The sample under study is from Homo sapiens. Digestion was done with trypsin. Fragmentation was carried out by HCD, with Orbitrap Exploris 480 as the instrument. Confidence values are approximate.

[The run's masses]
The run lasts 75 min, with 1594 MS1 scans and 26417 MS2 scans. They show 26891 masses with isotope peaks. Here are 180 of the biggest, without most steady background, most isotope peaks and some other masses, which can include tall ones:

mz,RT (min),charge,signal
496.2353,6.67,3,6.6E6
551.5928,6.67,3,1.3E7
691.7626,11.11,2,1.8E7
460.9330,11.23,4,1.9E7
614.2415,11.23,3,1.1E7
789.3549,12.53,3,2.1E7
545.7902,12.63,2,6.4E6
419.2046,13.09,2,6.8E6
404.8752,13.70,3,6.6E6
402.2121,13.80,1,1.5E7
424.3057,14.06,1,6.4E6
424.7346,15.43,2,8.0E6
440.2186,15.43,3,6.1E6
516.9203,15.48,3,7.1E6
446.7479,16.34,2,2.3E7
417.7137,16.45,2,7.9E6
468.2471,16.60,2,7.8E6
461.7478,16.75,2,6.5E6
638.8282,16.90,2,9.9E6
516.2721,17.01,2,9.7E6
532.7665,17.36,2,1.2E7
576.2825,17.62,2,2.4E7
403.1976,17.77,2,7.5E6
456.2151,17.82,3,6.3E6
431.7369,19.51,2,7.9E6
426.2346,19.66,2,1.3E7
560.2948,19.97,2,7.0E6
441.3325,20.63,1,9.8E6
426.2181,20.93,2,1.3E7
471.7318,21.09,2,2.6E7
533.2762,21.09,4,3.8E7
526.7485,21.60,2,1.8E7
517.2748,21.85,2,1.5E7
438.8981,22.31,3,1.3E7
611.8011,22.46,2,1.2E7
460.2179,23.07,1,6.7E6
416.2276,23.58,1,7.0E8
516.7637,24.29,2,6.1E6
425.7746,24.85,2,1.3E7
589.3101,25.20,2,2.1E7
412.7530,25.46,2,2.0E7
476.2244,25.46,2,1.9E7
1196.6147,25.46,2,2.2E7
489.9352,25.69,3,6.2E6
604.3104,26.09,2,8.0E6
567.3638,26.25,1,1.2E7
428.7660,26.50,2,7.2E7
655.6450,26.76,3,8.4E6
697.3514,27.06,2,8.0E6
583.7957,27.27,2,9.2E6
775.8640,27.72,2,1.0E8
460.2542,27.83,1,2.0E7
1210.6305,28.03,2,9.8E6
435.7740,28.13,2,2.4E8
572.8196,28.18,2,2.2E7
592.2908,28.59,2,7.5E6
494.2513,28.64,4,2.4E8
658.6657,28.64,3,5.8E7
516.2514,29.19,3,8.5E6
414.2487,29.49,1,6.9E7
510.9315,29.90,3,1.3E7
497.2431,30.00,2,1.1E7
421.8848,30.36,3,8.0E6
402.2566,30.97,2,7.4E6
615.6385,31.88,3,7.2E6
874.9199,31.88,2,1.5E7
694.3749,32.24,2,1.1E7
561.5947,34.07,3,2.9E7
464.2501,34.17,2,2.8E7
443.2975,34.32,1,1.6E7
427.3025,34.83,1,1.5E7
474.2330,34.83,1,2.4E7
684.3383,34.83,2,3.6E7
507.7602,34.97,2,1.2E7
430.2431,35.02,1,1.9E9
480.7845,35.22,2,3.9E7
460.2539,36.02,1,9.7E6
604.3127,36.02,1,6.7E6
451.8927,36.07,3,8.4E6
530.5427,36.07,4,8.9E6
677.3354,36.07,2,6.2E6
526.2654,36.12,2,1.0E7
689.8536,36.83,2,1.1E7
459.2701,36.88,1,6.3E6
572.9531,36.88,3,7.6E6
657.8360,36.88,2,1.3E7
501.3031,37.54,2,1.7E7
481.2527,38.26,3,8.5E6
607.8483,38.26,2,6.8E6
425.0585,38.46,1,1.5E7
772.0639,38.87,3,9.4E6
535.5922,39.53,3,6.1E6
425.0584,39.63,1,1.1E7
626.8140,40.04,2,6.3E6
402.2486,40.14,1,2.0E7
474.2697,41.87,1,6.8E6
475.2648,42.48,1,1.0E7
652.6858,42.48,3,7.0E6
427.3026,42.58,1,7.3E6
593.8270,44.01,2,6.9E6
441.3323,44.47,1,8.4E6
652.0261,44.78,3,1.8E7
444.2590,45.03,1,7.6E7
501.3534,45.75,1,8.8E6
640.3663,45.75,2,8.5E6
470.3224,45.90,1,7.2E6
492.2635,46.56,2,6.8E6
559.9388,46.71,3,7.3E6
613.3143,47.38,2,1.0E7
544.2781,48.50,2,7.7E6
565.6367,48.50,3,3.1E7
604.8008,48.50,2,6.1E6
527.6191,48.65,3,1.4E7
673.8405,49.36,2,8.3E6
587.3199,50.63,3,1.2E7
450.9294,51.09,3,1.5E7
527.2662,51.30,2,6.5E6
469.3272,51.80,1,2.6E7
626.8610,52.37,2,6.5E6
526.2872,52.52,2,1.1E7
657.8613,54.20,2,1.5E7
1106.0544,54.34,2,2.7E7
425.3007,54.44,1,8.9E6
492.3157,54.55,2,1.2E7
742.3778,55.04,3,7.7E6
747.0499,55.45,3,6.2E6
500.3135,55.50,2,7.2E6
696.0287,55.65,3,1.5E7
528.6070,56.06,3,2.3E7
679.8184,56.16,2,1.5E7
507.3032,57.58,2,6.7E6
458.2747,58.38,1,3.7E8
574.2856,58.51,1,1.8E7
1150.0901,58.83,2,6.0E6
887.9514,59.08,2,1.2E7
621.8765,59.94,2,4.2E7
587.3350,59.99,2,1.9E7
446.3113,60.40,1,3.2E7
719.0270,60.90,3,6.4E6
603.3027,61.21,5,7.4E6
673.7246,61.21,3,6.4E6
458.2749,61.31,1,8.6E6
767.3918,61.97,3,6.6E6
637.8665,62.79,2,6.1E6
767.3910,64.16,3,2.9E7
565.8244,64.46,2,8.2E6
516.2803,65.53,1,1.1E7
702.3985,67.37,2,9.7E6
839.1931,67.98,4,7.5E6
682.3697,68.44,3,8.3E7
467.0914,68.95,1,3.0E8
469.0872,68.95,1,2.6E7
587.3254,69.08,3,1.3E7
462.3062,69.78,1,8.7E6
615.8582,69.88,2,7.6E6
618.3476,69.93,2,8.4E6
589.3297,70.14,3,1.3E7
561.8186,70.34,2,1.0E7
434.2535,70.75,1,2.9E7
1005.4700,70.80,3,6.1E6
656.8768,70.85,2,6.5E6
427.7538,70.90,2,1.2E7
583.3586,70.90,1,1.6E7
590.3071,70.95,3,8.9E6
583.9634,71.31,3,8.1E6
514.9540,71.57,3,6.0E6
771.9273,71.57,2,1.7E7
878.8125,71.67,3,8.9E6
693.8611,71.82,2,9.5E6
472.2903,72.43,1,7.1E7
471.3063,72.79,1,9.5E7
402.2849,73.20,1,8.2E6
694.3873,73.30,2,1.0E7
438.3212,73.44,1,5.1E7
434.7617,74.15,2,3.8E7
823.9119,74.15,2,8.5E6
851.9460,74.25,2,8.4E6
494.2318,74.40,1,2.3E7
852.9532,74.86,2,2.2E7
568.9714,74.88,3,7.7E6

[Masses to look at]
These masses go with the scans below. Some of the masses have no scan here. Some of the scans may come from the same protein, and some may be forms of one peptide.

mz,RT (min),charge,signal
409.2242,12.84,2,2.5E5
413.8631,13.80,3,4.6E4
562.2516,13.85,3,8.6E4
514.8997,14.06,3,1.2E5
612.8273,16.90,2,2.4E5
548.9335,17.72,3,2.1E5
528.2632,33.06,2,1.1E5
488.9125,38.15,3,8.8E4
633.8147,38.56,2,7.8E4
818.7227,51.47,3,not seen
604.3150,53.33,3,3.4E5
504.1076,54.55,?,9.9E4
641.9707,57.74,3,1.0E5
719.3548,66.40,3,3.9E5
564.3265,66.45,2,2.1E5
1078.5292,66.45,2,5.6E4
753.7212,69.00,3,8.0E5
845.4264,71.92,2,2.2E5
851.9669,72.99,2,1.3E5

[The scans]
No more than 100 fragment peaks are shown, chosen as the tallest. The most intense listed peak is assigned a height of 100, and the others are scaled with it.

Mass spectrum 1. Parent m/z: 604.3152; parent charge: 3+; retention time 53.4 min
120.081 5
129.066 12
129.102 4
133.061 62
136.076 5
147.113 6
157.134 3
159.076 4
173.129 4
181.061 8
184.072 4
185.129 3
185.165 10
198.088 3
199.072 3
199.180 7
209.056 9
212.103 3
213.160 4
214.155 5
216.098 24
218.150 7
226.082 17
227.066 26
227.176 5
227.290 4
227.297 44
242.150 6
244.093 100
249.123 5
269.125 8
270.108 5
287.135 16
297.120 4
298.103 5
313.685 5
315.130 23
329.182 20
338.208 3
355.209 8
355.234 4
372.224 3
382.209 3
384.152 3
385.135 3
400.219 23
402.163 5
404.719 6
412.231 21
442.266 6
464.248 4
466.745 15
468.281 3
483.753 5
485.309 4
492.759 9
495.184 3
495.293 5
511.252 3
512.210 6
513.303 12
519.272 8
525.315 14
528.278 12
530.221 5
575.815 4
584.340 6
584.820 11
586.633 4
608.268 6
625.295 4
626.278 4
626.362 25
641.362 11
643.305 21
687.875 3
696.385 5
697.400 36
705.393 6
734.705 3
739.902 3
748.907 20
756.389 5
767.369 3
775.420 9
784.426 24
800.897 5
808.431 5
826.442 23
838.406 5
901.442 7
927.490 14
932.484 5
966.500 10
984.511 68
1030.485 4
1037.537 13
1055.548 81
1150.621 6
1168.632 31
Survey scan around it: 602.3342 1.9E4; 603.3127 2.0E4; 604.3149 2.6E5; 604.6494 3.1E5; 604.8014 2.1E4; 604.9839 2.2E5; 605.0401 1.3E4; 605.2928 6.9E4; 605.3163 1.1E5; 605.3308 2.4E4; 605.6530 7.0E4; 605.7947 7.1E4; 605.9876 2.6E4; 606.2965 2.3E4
Putative peptide: DQASQLLAGTEATLGHAK
Probability: 99%
Protein: Laminin subunit alpha-5 (LAMA5, O15230)
Assigned peaks: 147.11 is y1, 218.15 is y2, 355.21 is y3, 412.23 is y4, 525.32 is y5, 626.36 is y6, 313.69 is y6 2+, 697.40 is y7, 826.44 is y8, 927.49 is y9, 464.25 is y9 2+, 984.51 is y10, 492.76 is y10 2+, 1055.55 is y11, 528.28 is y11 2+, 1168.63 is y12, 584.82 is y12 2+, 641.36 is y13 2+, 705.39 is y14 2+, 748.91 is y15 2+, 784.43 is y16 2+, 244.09 is b2, 315.13 is b3, 402.16 is b4, 530.22 is b5, 643.31 is b6, 756.39 is b7, 129.10 is y1-H2O, 808.43 is y8-H2O, 404.72 is y8-H2O 2+, 966.50 is y10-H2O, 483.75 is y10-H2O 2+, 1037.54 is y11-H2O, 519.27 is y11-H2O 2+, 1150.62 is y12-H2O, 575.82 is y12-H2O 2+, 696.39 is y14-H2O 2+, 739.90 is y15-H2O 2+, 775.42 is y16-H2O 2+, 226.08 is b2-H2O, 227.07 is b2-NH3, 297.12 is b3-H2O, 298.10 is b3-NH3, 384.15 is b4-H2O, 385.14 is b4-NH3, 512.21 is b5-H2O, 625.30 is b6-H2O, 626.28 is b6-NH3, 216.10 is a2, 287.14 is a3, 129.07 is AG internal, 157.13 is LA-CO internal, 159.08 is AS internal, 185.13 is LA internal, 199.18 is LL-CO internal, 214.16 is QL-CO internal, 227.18 is LL internal, 242.15 is QL internal, 329.18 is SQL internal, 355.23 is QLL internal, 400.22 is ASQL internal, 442.27 is SQLL internal

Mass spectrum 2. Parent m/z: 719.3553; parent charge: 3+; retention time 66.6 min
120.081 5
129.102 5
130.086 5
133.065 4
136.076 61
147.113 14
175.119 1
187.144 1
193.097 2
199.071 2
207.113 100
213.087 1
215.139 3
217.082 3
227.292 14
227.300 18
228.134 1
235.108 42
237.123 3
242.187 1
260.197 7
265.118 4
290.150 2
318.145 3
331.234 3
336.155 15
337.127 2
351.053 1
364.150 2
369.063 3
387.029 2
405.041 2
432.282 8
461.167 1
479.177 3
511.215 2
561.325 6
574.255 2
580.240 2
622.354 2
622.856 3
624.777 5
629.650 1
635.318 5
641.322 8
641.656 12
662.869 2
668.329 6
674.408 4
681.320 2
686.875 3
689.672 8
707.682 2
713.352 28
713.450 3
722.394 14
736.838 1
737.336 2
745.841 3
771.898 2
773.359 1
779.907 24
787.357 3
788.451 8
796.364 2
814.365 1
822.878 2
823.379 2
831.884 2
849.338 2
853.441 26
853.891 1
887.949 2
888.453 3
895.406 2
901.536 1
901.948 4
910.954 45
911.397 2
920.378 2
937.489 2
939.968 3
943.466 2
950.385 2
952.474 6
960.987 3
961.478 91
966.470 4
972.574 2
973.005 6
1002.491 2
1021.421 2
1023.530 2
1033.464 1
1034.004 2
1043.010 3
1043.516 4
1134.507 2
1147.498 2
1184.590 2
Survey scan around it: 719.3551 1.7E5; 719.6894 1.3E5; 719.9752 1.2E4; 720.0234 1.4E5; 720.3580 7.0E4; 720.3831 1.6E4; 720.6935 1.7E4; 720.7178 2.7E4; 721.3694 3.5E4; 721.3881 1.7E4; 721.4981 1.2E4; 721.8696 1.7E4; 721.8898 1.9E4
Putative peptide: AYTN[Deamidated]FDAERDALNIETAIK
Probability: 99%
Protein: Annexin A2 (ANXA2, P07355) (or a close relative)
Assigned peaks: 147.11 is y1, 260.20 is y2, 331.23 is y3, 432.28 is y4, 561.33 is y5, 674.41 is y6, 788.45 is y7, 901.54 is y8, 972.57 is y9, 622.35 is y11 2+, 686.88 is y12 2+, 722.39 is y13 2+, 779.91 is y14 2+, 853.44 is y15 2+, 910.95 is y16 2+, 961.48 is y17 2+, 641.32 is y17 3+, 1043.01 is y18 2+, 235.11 is b2, 336.16 is b3, 129.10 is y1-H2O, 130.09 is y1-NH3, 242.19 is y2-H2O, 901.95 is y16-H2O 2+, 952.47 is y17-H2O 2+, 1034.00 is y18-H2O 2+, 318.15 is b3-H2O, 580.24 is b5-H2O, 853.89 is b15-H2O 2+, 207.11 is a2, 713.35 is parent-H2O 3+, 199.07 is TN[Deamidated]-H2O internal, 217.08 is TN[Deamidated] internal, 228.13 is LN internal, 237.12 is YT-CO internal, 265.12 is YT internal, 364.15 is TN[Deamidated]F internal, 479.18 is TN[Deamidated]FD internal, 120.08 is F immonium, 136.08 is Y immonium, 622.86 is y11 2+ isotope, 641.66 is y17 3+ isotope, 1043.52 is y18 2+ isotope

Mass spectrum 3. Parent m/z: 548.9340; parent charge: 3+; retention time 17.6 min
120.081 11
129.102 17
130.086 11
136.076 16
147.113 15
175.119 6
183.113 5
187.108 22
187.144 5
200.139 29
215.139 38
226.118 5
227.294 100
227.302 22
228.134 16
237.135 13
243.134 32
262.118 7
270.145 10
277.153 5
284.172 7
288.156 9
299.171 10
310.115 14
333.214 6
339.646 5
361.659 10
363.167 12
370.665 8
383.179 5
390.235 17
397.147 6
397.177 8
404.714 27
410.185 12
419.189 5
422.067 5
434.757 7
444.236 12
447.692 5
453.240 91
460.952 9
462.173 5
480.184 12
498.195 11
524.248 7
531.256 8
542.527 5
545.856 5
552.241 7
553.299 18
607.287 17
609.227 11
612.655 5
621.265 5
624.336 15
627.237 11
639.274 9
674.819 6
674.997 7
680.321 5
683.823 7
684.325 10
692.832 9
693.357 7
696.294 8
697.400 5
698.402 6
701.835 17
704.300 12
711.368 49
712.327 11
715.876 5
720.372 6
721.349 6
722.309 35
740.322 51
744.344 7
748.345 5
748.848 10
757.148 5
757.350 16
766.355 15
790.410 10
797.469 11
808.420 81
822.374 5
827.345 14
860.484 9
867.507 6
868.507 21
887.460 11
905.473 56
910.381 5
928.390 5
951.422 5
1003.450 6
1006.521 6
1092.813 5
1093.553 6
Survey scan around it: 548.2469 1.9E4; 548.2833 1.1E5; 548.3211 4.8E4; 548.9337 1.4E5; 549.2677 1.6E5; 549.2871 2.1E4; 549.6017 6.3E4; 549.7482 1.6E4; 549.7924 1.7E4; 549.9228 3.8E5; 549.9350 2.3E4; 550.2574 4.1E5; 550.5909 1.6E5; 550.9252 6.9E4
Putative peptide: LEGDHSTPPSAYGSVK
Probability: 99%
Protein: Annexin A2 (ANXA2, P07355) (or a close relative)
Assigned peaks: 147.11 is y1, 333.21 is y3, 390.24 is y4, 553.30 is y5, 277.15 is y5 2+, 624.34 is y6, 711.37 is y7, 808.42 is y8, 404.71 is y8 2+, 905.47 is y9, 453.24 is y9 2+, 1006.52 is y10, 1093.55 is y11, 701.84 is y14 2+, 766.36 is y15 2+, 243.13 is b2, 552.24 is b5, 639.27 is b6, 740.32 is b7, 370.67 is b7 2+, 419.19 is b8 2+, 129.10 is y1-H2O, 130.09 is y1-NH3, 187.11 is y4-NH3 2+, 693.36 is y7-H2O, 790.41 is y8-H2O, 887.46 is y9-H2O, 444.24 is y9-H2O 2+, 692.83 is y14-H2O 2+, 757.35 is y15-H2O 2+, 621.27 is b6-H2O, 722.31 is b7-H2O, 361.66 is b7-H2O 2+, 410.19 is b8-H2O 2+, 1003.45 is b10-H2O, 215.14 is a2, 524.25 is a5, 712.33 is a7, 310.12 is GDH internal, 397.15 is GDHS internal, 136.08 is Y immonium

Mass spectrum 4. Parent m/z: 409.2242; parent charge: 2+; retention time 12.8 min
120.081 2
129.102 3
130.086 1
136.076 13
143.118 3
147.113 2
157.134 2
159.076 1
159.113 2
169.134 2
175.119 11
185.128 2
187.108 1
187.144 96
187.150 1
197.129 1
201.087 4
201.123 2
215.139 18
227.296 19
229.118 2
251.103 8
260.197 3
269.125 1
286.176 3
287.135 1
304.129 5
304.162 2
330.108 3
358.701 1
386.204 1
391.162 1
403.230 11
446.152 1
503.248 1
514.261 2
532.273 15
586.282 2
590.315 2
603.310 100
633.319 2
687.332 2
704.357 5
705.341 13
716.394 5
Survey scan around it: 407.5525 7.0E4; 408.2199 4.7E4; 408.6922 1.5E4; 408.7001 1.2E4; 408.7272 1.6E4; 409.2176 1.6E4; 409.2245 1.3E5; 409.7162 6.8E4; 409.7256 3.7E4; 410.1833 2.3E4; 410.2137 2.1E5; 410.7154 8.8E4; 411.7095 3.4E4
Putative peptide: TLAEVER
Probability: 95%
Protein: Laminin subunit alpha-5 (LAMA5, O15230) (or a close relative)
Assigned peaks: 175.12 is y1, 304.16 is y2, 403.23 is y3, 532.27 is y4, 603.31 is y5, 716.39 is y6, 358.70 is y6 2+, 215.14 is b2, 286.18 is b3, 287.14 is y2-NH3, 386.20 is y3-NH3, 514.26 is y4-H2O, 586.28 is y5-NH3, 197.13 is b2-H2O, 187.14 is a2, 157.13 is LA-CO internal, 185.13 is LA internal, 201.09 is AE internal, 201.12 is EV-CO internal, 229.12 is EV internal

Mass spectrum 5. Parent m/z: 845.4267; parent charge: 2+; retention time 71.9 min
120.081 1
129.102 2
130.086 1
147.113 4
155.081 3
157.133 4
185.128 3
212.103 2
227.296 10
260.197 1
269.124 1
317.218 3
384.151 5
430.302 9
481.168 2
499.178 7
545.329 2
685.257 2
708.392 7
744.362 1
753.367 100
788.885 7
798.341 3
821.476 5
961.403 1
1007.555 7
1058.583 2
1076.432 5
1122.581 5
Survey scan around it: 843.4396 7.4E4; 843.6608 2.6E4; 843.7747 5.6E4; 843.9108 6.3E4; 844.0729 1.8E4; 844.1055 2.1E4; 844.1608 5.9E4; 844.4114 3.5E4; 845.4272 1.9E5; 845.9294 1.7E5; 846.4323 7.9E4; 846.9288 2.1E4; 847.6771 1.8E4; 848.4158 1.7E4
Putative peptide: LAPGGGDDWIYDLGIK
Probability: 99%
Protein: Carboxypeptidase B2 (CPB2, Q96IY4)
Assigned peaks: 147.11 is y1, 260.20 is y2, 317.22 is y3, 430.30 is y4, 545.33 is y5, 708.39 is y6, 821.48 is y7, 1007.56 is y8, 1122.58 is y9, 753.37 is y14 2+, 788.89 is y15 2+, 185.13 is b2, 129.10 is y1-H2O, 130.09 is y1-NH3, 744.36 is y14-H2O 2+, 157.13 is a2, 155.08 is PG internal, 212.10 is PGG internal, 269.12 is PGGG internal, 384.15 is PGGGD internal, 499.18 is PGGGDD internal

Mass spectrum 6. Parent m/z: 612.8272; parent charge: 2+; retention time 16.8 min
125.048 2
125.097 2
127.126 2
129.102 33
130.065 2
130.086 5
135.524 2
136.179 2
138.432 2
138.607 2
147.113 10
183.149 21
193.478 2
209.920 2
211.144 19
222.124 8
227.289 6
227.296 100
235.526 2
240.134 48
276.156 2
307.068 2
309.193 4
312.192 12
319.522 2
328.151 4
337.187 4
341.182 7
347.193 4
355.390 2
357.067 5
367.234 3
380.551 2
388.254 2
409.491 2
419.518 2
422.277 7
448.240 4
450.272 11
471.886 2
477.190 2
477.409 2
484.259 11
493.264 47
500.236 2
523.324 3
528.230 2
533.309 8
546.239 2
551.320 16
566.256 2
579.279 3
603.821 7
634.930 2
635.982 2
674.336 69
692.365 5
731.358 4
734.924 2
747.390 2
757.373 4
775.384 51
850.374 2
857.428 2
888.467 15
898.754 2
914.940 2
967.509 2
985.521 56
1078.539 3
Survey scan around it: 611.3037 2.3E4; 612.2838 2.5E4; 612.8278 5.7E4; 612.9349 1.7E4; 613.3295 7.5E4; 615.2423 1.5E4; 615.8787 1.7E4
Putative peptide: [Gln->pyro-Glu]-QKPITPETAEK
Probability: 99%
Protein: Cell division control protein 42 homolog (CDC42, P60953)
Assigned peaks: 147.11 is y1, 276.16 is y2, 347.19 is y3, 448.24 is y4, 674.34 is y6, 775.38 is y7, 888.47 is y8, 985.52 is y9, 493.26 is y9 2+, 240.13 is b2, 337.19 is b3, 450.27 is b4, 551.32 is b5, 1078.54 is b10, 129.10 is y1-H2O, 130.09 is y1-NH3, 757.37 is y7-H2O, 967.51 is y9-H2O, 484.26 is y9-H2O 2+, 222.12 is b2-H2O, 533.31 is b5-H2O, 309.19 is a3, 422.28 is a4, 523.32 is a5, 603.82 is parent-H2O 2+, 183.15 is PI-CO internal, 211.14 is PI internal, 312.19 is PIT internal, 328.15 is TPE internal, 528.23 is PETAE internal

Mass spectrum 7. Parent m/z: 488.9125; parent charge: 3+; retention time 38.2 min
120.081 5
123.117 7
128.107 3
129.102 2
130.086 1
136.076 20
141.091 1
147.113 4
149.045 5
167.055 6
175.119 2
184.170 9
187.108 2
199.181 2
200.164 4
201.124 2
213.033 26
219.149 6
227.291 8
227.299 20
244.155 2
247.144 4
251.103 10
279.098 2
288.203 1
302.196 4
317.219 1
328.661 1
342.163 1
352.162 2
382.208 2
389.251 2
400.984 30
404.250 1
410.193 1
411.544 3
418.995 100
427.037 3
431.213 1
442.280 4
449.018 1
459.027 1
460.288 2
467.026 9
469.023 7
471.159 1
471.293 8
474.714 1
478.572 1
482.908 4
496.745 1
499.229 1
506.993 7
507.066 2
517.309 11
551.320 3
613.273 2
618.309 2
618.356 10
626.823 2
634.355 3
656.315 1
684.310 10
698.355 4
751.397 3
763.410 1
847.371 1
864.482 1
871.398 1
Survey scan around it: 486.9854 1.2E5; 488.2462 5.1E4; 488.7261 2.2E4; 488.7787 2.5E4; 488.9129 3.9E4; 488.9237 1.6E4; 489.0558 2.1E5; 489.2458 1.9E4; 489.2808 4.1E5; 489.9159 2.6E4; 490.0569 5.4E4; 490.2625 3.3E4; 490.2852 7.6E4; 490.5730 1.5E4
Putative peptide: DVHFNAYTGATIR
Probability: 99%
Protein: Ecto-ADP-ribosyltransferase 4 (ART4, Q93070)
Assigned peaks: 175.12 is y1, 288.20 is y2, 389.25 is y3, 460.29 is y4, 517.31 is y5, 618.36 is y6, 352.16 is b3, 499.23 is b4, 613.27 is b5, 684.31 is b6, 847.37 is b7, 474.71 is b8 2+, 442.28 is y4-H2O, 763.41 is y7-H2O, 382.21 is y7-H2O 2+, 187.11 is a2, 656.32 is a6, 482.91 is parent-H2O 3+, 120.08 is F immonium, 136.08 is Y immonium
Another precursor seems to contribute: DYM[Oxidation]FSGLK, charge 2, m/z 488.73; its peaks: 147.11 is y1, 279.10 is b2, 317.22 is y3, 404.25 is y4, 551.32 is y5, 698.36 is y6

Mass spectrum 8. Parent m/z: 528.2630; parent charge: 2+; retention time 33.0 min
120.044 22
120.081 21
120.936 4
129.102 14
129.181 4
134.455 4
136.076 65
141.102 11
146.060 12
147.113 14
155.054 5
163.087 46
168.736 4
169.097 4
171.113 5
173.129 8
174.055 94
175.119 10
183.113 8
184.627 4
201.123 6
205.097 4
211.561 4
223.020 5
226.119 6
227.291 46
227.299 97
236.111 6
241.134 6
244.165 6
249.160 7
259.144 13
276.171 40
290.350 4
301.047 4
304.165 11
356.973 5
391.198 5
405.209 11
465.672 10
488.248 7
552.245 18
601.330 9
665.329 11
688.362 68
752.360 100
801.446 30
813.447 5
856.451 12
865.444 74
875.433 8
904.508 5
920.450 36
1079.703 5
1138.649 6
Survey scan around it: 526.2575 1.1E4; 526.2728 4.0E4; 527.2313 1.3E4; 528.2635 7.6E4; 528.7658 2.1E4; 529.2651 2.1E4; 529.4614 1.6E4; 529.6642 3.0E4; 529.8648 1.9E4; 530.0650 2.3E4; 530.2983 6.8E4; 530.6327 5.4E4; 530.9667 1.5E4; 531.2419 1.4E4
Putative peptide: W[Trp->Kynurenin]ISIM[Oxidation]TER
Probability: 90%
Protein: Annexin A2 (ANXA2, P07355) (or a close relative)
Assigned peaks: 175.12 is y1, 405.21 is y3, 552.25 is y4, 665.33 is y5, 865.44 is y7, 304.17 is b2, 391.20 is b3, 752.36 is b6, 488.25 is y4-CH4SO, 601.33 is y5-CH4SO, 688.36 is y6-CH4SO, 801.45 is y7-CH4SO, 163.09 is a1, 276.17 is a2

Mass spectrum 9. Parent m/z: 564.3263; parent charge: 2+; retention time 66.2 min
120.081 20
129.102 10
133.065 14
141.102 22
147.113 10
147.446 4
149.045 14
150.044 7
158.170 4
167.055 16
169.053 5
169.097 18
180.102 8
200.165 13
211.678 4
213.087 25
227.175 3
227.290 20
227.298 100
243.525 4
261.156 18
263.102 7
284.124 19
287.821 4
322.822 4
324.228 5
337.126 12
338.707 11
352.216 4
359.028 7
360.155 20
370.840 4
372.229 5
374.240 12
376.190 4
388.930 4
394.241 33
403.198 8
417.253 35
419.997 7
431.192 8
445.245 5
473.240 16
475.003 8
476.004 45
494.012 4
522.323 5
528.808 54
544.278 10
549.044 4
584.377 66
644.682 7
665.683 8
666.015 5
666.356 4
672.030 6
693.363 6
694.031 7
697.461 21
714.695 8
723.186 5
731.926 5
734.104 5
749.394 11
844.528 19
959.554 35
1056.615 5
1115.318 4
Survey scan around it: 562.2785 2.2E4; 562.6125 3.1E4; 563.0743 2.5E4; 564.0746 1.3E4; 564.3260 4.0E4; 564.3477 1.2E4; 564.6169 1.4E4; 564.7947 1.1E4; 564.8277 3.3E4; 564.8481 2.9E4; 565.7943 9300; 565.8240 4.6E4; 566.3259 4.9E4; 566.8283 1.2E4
Putative peptide: APDFLPLLNK
Probability: 99%
Protein: Protein XRP2 (RP2, O75695)
Assigned peaks: 147.11 is y1, 261.16 is y2, 374.24 is y3, 584.38 is y5, 697.46 is y6, 844.53 is y7, 959.55 is y8, 1056.62 is y9, 528.81 is y9 2+, 169.10 is b2, 284.12 is b3, 431.19 is b4, 544.28 is b5, 129.10 is y1-H2O, 141.10 is a2, 403.20 is a4, 324.23 is LPL internal, 360.16 is PDF internal, 376.19 is DFL internal, 473.24 is PDFL internal, 120.08 is F immonium

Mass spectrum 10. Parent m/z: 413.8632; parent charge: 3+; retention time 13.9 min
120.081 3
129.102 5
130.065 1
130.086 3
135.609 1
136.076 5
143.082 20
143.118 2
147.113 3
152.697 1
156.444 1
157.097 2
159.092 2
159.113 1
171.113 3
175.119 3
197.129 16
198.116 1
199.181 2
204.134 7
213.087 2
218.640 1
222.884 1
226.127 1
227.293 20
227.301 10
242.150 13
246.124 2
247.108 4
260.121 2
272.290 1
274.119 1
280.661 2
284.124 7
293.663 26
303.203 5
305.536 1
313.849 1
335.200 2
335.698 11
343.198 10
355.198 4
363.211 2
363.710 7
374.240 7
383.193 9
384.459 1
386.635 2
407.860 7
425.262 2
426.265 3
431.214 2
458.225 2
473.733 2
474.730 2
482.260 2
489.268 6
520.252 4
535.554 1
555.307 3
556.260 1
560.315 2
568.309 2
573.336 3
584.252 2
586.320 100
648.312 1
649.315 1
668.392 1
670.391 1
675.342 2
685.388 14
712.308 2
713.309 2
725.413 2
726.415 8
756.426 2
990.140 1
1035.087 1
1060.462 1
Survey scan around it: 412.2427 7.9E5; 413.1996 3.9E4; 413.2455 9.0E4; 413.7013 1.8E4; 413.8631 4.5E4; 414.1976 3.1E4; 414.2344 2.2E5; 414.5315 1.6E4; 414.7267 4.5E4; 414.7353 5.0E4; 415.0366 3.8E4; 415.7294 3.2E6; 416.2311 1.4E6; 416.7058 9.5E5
Putative peptide: QYSWDQREK
Probability: 90%
Protein: Protein XRP2 (RP2, O75695)
Assigned peaks: 147.11 is y1, 560.32 is y4, 280.66 is y4 2+, 675.34 is y5, 431.21 is y6 2+, 474.73 is y7 2+, 556.26 is y8 2+, 129.10 is y1-H2O, 130.09 is y1-NH3, 274.12 is b2-H2O, 407.86 is parent-H2O 3+, 136.08 is Y immonium, 159.09 is W immonium
Another precursor seems to contribute: AAVPDAVGK, charge 2, m/z 414.23; its peaks: 143.08 is b2, 204.13 is y2, 242.15 is b3, 303.20 is y3, 374.24 is y4, 489.27 is y5, 586.32 is y6, 685.39 is y7, 756.43 is y8

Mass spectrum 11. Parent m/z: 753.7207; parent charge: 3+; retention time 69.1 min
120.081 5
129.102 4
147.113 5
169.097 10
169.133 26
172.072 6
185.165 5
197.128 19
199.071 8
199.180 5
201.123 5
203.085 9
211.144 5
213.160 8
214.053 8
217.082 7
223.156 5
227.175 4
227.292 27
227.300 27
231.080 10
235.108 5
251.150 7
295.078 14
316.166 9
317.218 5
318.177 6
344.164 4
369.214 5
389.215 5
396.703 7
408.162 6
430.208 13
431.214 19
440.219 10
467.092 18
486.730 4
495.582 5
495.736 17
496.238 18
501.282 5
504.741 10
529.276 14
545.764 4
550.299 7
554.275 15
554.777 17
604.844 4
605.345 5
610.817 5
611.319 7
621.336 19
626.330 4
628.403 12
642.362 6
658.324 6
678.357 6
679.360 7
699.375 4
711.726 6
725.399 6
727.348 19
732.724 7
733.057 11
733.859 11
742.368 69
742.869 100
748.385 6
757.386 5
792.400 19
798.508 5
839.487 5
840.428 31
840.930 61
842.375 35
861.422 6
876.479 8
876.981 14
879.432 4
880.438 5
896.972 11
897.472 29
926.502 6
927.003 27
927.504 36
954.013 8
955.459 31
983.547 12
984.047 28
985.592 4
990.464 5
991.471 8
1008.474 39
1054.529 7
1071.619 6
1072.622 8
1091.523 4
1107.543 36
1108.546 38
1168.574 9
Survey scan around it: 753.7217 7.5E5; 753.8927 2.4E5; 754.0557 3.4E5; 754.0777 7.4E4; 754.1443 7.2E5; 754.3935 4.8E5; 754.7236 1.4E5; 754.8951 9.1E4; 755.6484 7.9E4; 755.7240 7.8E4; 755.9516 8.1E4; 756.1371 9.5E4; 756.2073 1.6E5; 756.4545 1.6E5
Putative peptide: MM[Dioxidation]ITSQDVLHSWAVPTLGLK
Probability: 25%
Lower-ranked matches: M[Dioxidation]MITSQDVLHSWAVPTLGLK [10%]
The site of the modification is ambiguous.
Protein: Cytochrome c oxidase subunit 2 (MT-CO2, P00403), if the peptide is right
Assigned peaks under the best match: 147.11 is y1, 317.22 is y3, 628.40 is y6, 798.51 is y8, 1071.62 is y10, 604.84 is y11 2+, 926.50 is y17 2+, 295.08 is b2, 408.16 is b3, 129.10 is y1-H2O, 991.47 is b18-H2O 2+, 605.35 is y11 2+ isotope

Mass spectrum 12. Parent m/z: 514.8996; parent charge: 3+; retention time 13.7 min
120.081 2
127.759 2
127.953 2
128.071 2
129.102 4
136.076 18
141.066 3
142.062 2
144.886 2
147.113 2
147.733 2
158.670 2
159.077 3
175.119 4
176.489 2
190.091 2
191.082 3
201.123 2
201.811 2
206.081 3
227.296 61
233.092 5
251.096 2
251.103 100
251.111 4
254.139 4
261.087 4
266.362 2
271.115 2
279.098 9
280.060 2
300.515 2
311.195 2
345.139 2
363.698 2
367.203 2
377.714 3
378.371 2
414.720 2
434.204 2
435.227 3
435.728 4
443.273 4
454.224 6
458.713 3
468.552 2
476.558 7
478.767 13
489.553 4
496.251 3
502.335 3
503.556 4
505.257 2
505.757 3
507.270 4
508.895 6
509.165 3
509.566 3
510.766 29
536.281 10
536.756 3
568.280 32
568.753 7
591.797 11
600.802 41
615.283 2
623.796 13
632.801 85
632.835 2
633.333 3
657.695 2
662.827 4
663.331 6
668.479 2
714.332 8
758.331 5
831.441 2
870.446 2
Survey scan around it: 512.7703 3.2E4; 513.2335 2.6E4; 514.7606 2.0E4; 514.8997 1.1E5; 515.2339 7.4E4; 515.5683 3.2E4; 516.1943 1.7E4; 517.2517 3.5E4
Putative peptide: DYEDLREDM[Oxidation]RGK
Probability: 99%
Protein: Laminin subunit gamma-1 (LAMC1, P11047)
Assigned peaks: 147.11 is y1, 507.27 is y4, 254.14 is y4 2+, 454.22 is y7 2+, 510.77 is y8 2+, 568.28 is y9 2+, 632.80 is y10 2+, 714.33 is y11 2+, 476.56 is y11 3+, 279.10 is b2, 129.10 is y1-H2O, 443.27 is y4-CH4SO, 478.77 is y8-CH4SO 2+, 536.28 is y9-CH4SO 2+, 600.80 is y10-CH4SO 2+, 623.80 is y10-H2O 2+, 261.09 is b2-H2O, 251.10 is a2, 508.90 is parent-H2O 3+, 136.08 is Y immonium

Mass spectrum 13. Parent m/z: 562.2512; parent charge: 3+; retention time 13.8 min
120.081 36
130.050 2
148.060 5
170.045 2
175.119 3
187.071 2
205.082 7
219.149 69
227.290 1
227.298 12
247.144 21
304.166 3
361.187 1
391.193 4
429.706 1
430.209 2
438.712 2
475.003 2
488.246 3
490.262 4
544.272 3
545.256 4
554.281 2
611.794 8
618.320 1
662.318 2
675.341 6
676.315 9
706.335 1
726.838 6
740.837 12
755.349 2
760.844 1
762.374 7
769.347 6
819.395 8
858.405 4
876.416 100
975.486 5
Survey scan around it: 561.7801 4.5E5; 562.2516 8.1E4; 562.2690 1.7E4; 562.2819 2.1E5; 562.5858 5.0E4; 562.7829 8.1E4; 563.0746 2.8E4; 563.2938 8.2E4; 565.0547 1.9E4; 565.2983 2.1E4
Putative peptide: RNRPPLEEDDEEGE
Probability: 90%
Protein: Integrin alpha-IIb (ITGA2B, P08514)
Assigned peaks: 148.06 is y1, 205.08 is y2, 554.28 is b9 2+, 611.79 is b10 2+, 676.32 is b11 2+, 740.84 is b12 2+, 769.35 is b13 2+, 130.05 is y1-H2O, 187.07 is y2-H2O
Another precursor seems to contribute: FVGGSGQVSER, charge 2, m/z 561.78; its peaks: 175.12 is y1, 247.14 is b2, 304.17 is b3, 361.19 is b4, 391.19 is y3, 490.26 is y4, 618.32 is y5, 675.34 is y6, 762.37 is y7, 819.40 is b9, 876.42 is y9, 975.49 is y10

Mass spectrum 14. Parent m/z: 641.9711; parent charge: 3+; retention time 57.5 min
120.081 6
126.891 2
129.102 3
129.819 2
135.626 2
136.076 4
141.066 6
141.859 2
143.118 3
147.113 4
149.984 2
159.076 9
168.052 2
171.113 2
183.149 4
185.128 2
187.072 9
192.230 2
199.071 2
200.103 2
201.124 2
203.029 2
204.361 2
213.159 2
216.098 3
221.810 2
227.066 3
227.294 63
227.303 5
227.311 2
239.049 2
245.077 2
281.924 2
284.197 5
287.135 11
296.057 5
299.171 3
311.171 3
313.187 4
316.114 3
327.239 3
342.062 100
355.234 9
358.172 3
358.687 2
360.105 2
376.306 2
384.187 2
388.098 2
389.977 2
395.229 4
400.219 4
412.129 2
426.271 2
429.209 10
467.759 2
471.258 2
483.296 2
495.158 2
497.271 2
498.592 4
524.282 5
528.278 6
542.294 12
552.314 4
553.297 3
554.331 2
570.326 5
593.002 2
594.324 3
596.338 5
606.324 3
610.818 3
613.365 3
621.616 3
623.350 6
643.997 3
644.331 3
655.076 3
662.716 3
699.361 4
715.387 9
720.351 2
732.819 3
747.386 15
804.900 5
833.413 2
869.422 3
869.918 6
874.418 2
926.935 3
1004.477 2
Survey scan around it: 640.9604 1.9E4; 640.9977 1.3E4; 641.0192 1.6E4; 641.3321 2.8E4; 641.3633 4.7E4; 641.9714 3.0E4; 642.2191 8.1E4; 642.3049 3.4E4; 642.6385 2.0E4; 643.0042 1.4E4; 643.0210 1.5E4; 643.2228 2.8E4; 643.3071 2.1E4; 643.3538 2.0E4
Putative peptide: ADEDPIM[Oxidation]GFHQM[Oxidation]FLLK
Probability: 30%
Protein: Nuclear transport factor 2 (NUTF2, P61970), if the peptide is right
Assigned peaks: 147.11 is y1, 747.39 is y12 2+, 804.90 is y13 2+, 869.42 is y14 2+, 926.94 is y15 2+, 187.07 is b2, 316.11 is b3, 129.10 is y1-H2O, 715.39 is y12-CH4SO 2+, 159.08 is a2, 120.08 is F immonium, 869.92 is y14 2+ isotope

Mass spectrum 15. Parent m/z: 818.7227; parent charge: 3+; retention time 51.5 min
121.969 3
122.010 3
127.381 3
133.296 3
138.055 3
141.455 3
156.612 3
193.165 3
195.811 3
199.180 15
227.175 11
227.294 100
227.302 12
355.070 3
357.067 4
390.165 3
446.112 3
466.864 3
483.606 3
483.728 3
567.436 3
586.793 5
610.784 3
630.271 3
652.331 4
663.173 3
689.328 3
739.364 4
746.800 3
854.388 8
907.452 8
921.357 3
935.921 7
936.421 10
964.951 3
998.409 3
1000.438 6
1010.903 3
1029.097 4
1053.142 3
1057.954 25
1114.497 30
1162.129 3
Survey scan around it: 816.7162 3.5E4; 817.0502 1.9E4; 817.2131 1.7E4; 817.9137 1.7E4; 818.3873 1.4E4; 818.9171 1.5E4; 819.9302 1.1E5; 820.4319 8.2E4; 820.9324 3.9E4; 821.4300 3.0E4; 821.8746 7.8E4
Putative peptide: LLIDEYYNEEGLQN[Deamidated]GEGQRGR
Probability: 75%
Lower-ranked matches: LLIDEYYNEEGLQ[Deamidated]NGEGQRGR [5%]; LLIDEYYNEEGLQNGEGQ[Deamidated]RGR [5%]
The site of the modification is ambiguous.
Protein: Protein 4.2 (EPB42, P16452)
Assigned peaks under the best match: 586.79 is y11 2+, 854.39 is y15 2+, 935.92 is y16 2+, 1000.44 is y17 2+, 1057.95 is y18 2+, 1114.50 is y19 2+, 227.18 is b2, 199.18 is a2, 936.42 is y16 2+ isotope

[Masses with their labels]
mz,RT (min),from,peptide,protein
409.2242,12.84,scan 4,TLAEVER,LAMA5 (or a close relative)
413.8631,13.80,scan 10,QYSWDQREK,RP2
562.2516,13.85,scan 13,RNRPPLEEDDEEGE,ITGA2B
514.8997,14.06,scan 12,DYEDLREDM[Oxidation]RGK,LAMC1
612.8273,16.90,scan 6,[Gln->pyro-Glu]-QKPITPETAEK,CDC42
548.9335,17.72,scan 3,LEGDHSTPPSAYGSVK,ANXA2 (or a close relative)
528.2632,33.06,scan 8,W[Trp->Kynurenin]ISIM[Oxidation]TER,ANXA2 (or a close relative)
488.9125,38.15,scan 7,DVHFNAYTGATIR,ART4
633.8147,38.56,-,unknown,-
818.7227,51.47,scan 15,LLIDEYYNEEGLQN[Deamidated]GEGQRGR (site uncertain),EPB42
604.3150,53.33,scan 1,DQASQLLAGTEATLGHAK,LAMA5
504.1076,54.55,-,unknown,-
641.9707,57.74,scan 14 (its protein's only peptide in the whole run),ADEDPIM[Oxidation]GFHQM[Oxidation]FLLK (only a guess),"NUTF2, if the peptide is right (rests on one peptide)"
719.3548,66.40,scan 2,AYTN[Deamidated]FDAERDALNIETAIK,ANXA2 (or a close relative)
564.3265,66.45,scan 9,APDFLPLLNK,RP2
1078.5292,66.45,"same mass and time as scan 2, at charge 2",AYTN[Deamidated]FDAERDALNIETAIK,ANXA2 (or a close relative)
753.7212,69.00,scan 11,MM[Dioxidation]ITSQDVLHSWAVPTLGLK (only a guess),"MT-CO2, if the peptide is right"
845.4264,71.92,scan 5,LAPGGGDDWIYDLGIK,CPB2
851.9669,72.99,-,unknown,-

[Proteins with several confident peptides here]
- Scans 1 and 4: 2 peptides of Laminin subunit alpha-5 (LAMA5, O15230). These scans cover residues 2259-2276 and 2315-2321 of its 3695 residues. 1 of the peptides could also come from a close relative.
- Scans 2, 3 and 8: 3 peptides of Annexin A2 (ANXA2, P07355). These scans cover residues 13-47 and 213-220 of its 339 residues. Each could also come from a close relative.
- Scans 9 and 10: 2 peptides of Protein XRP2 (RP2, O75695). These scans cover residues 26-34 and 285-294 of its 350 residues.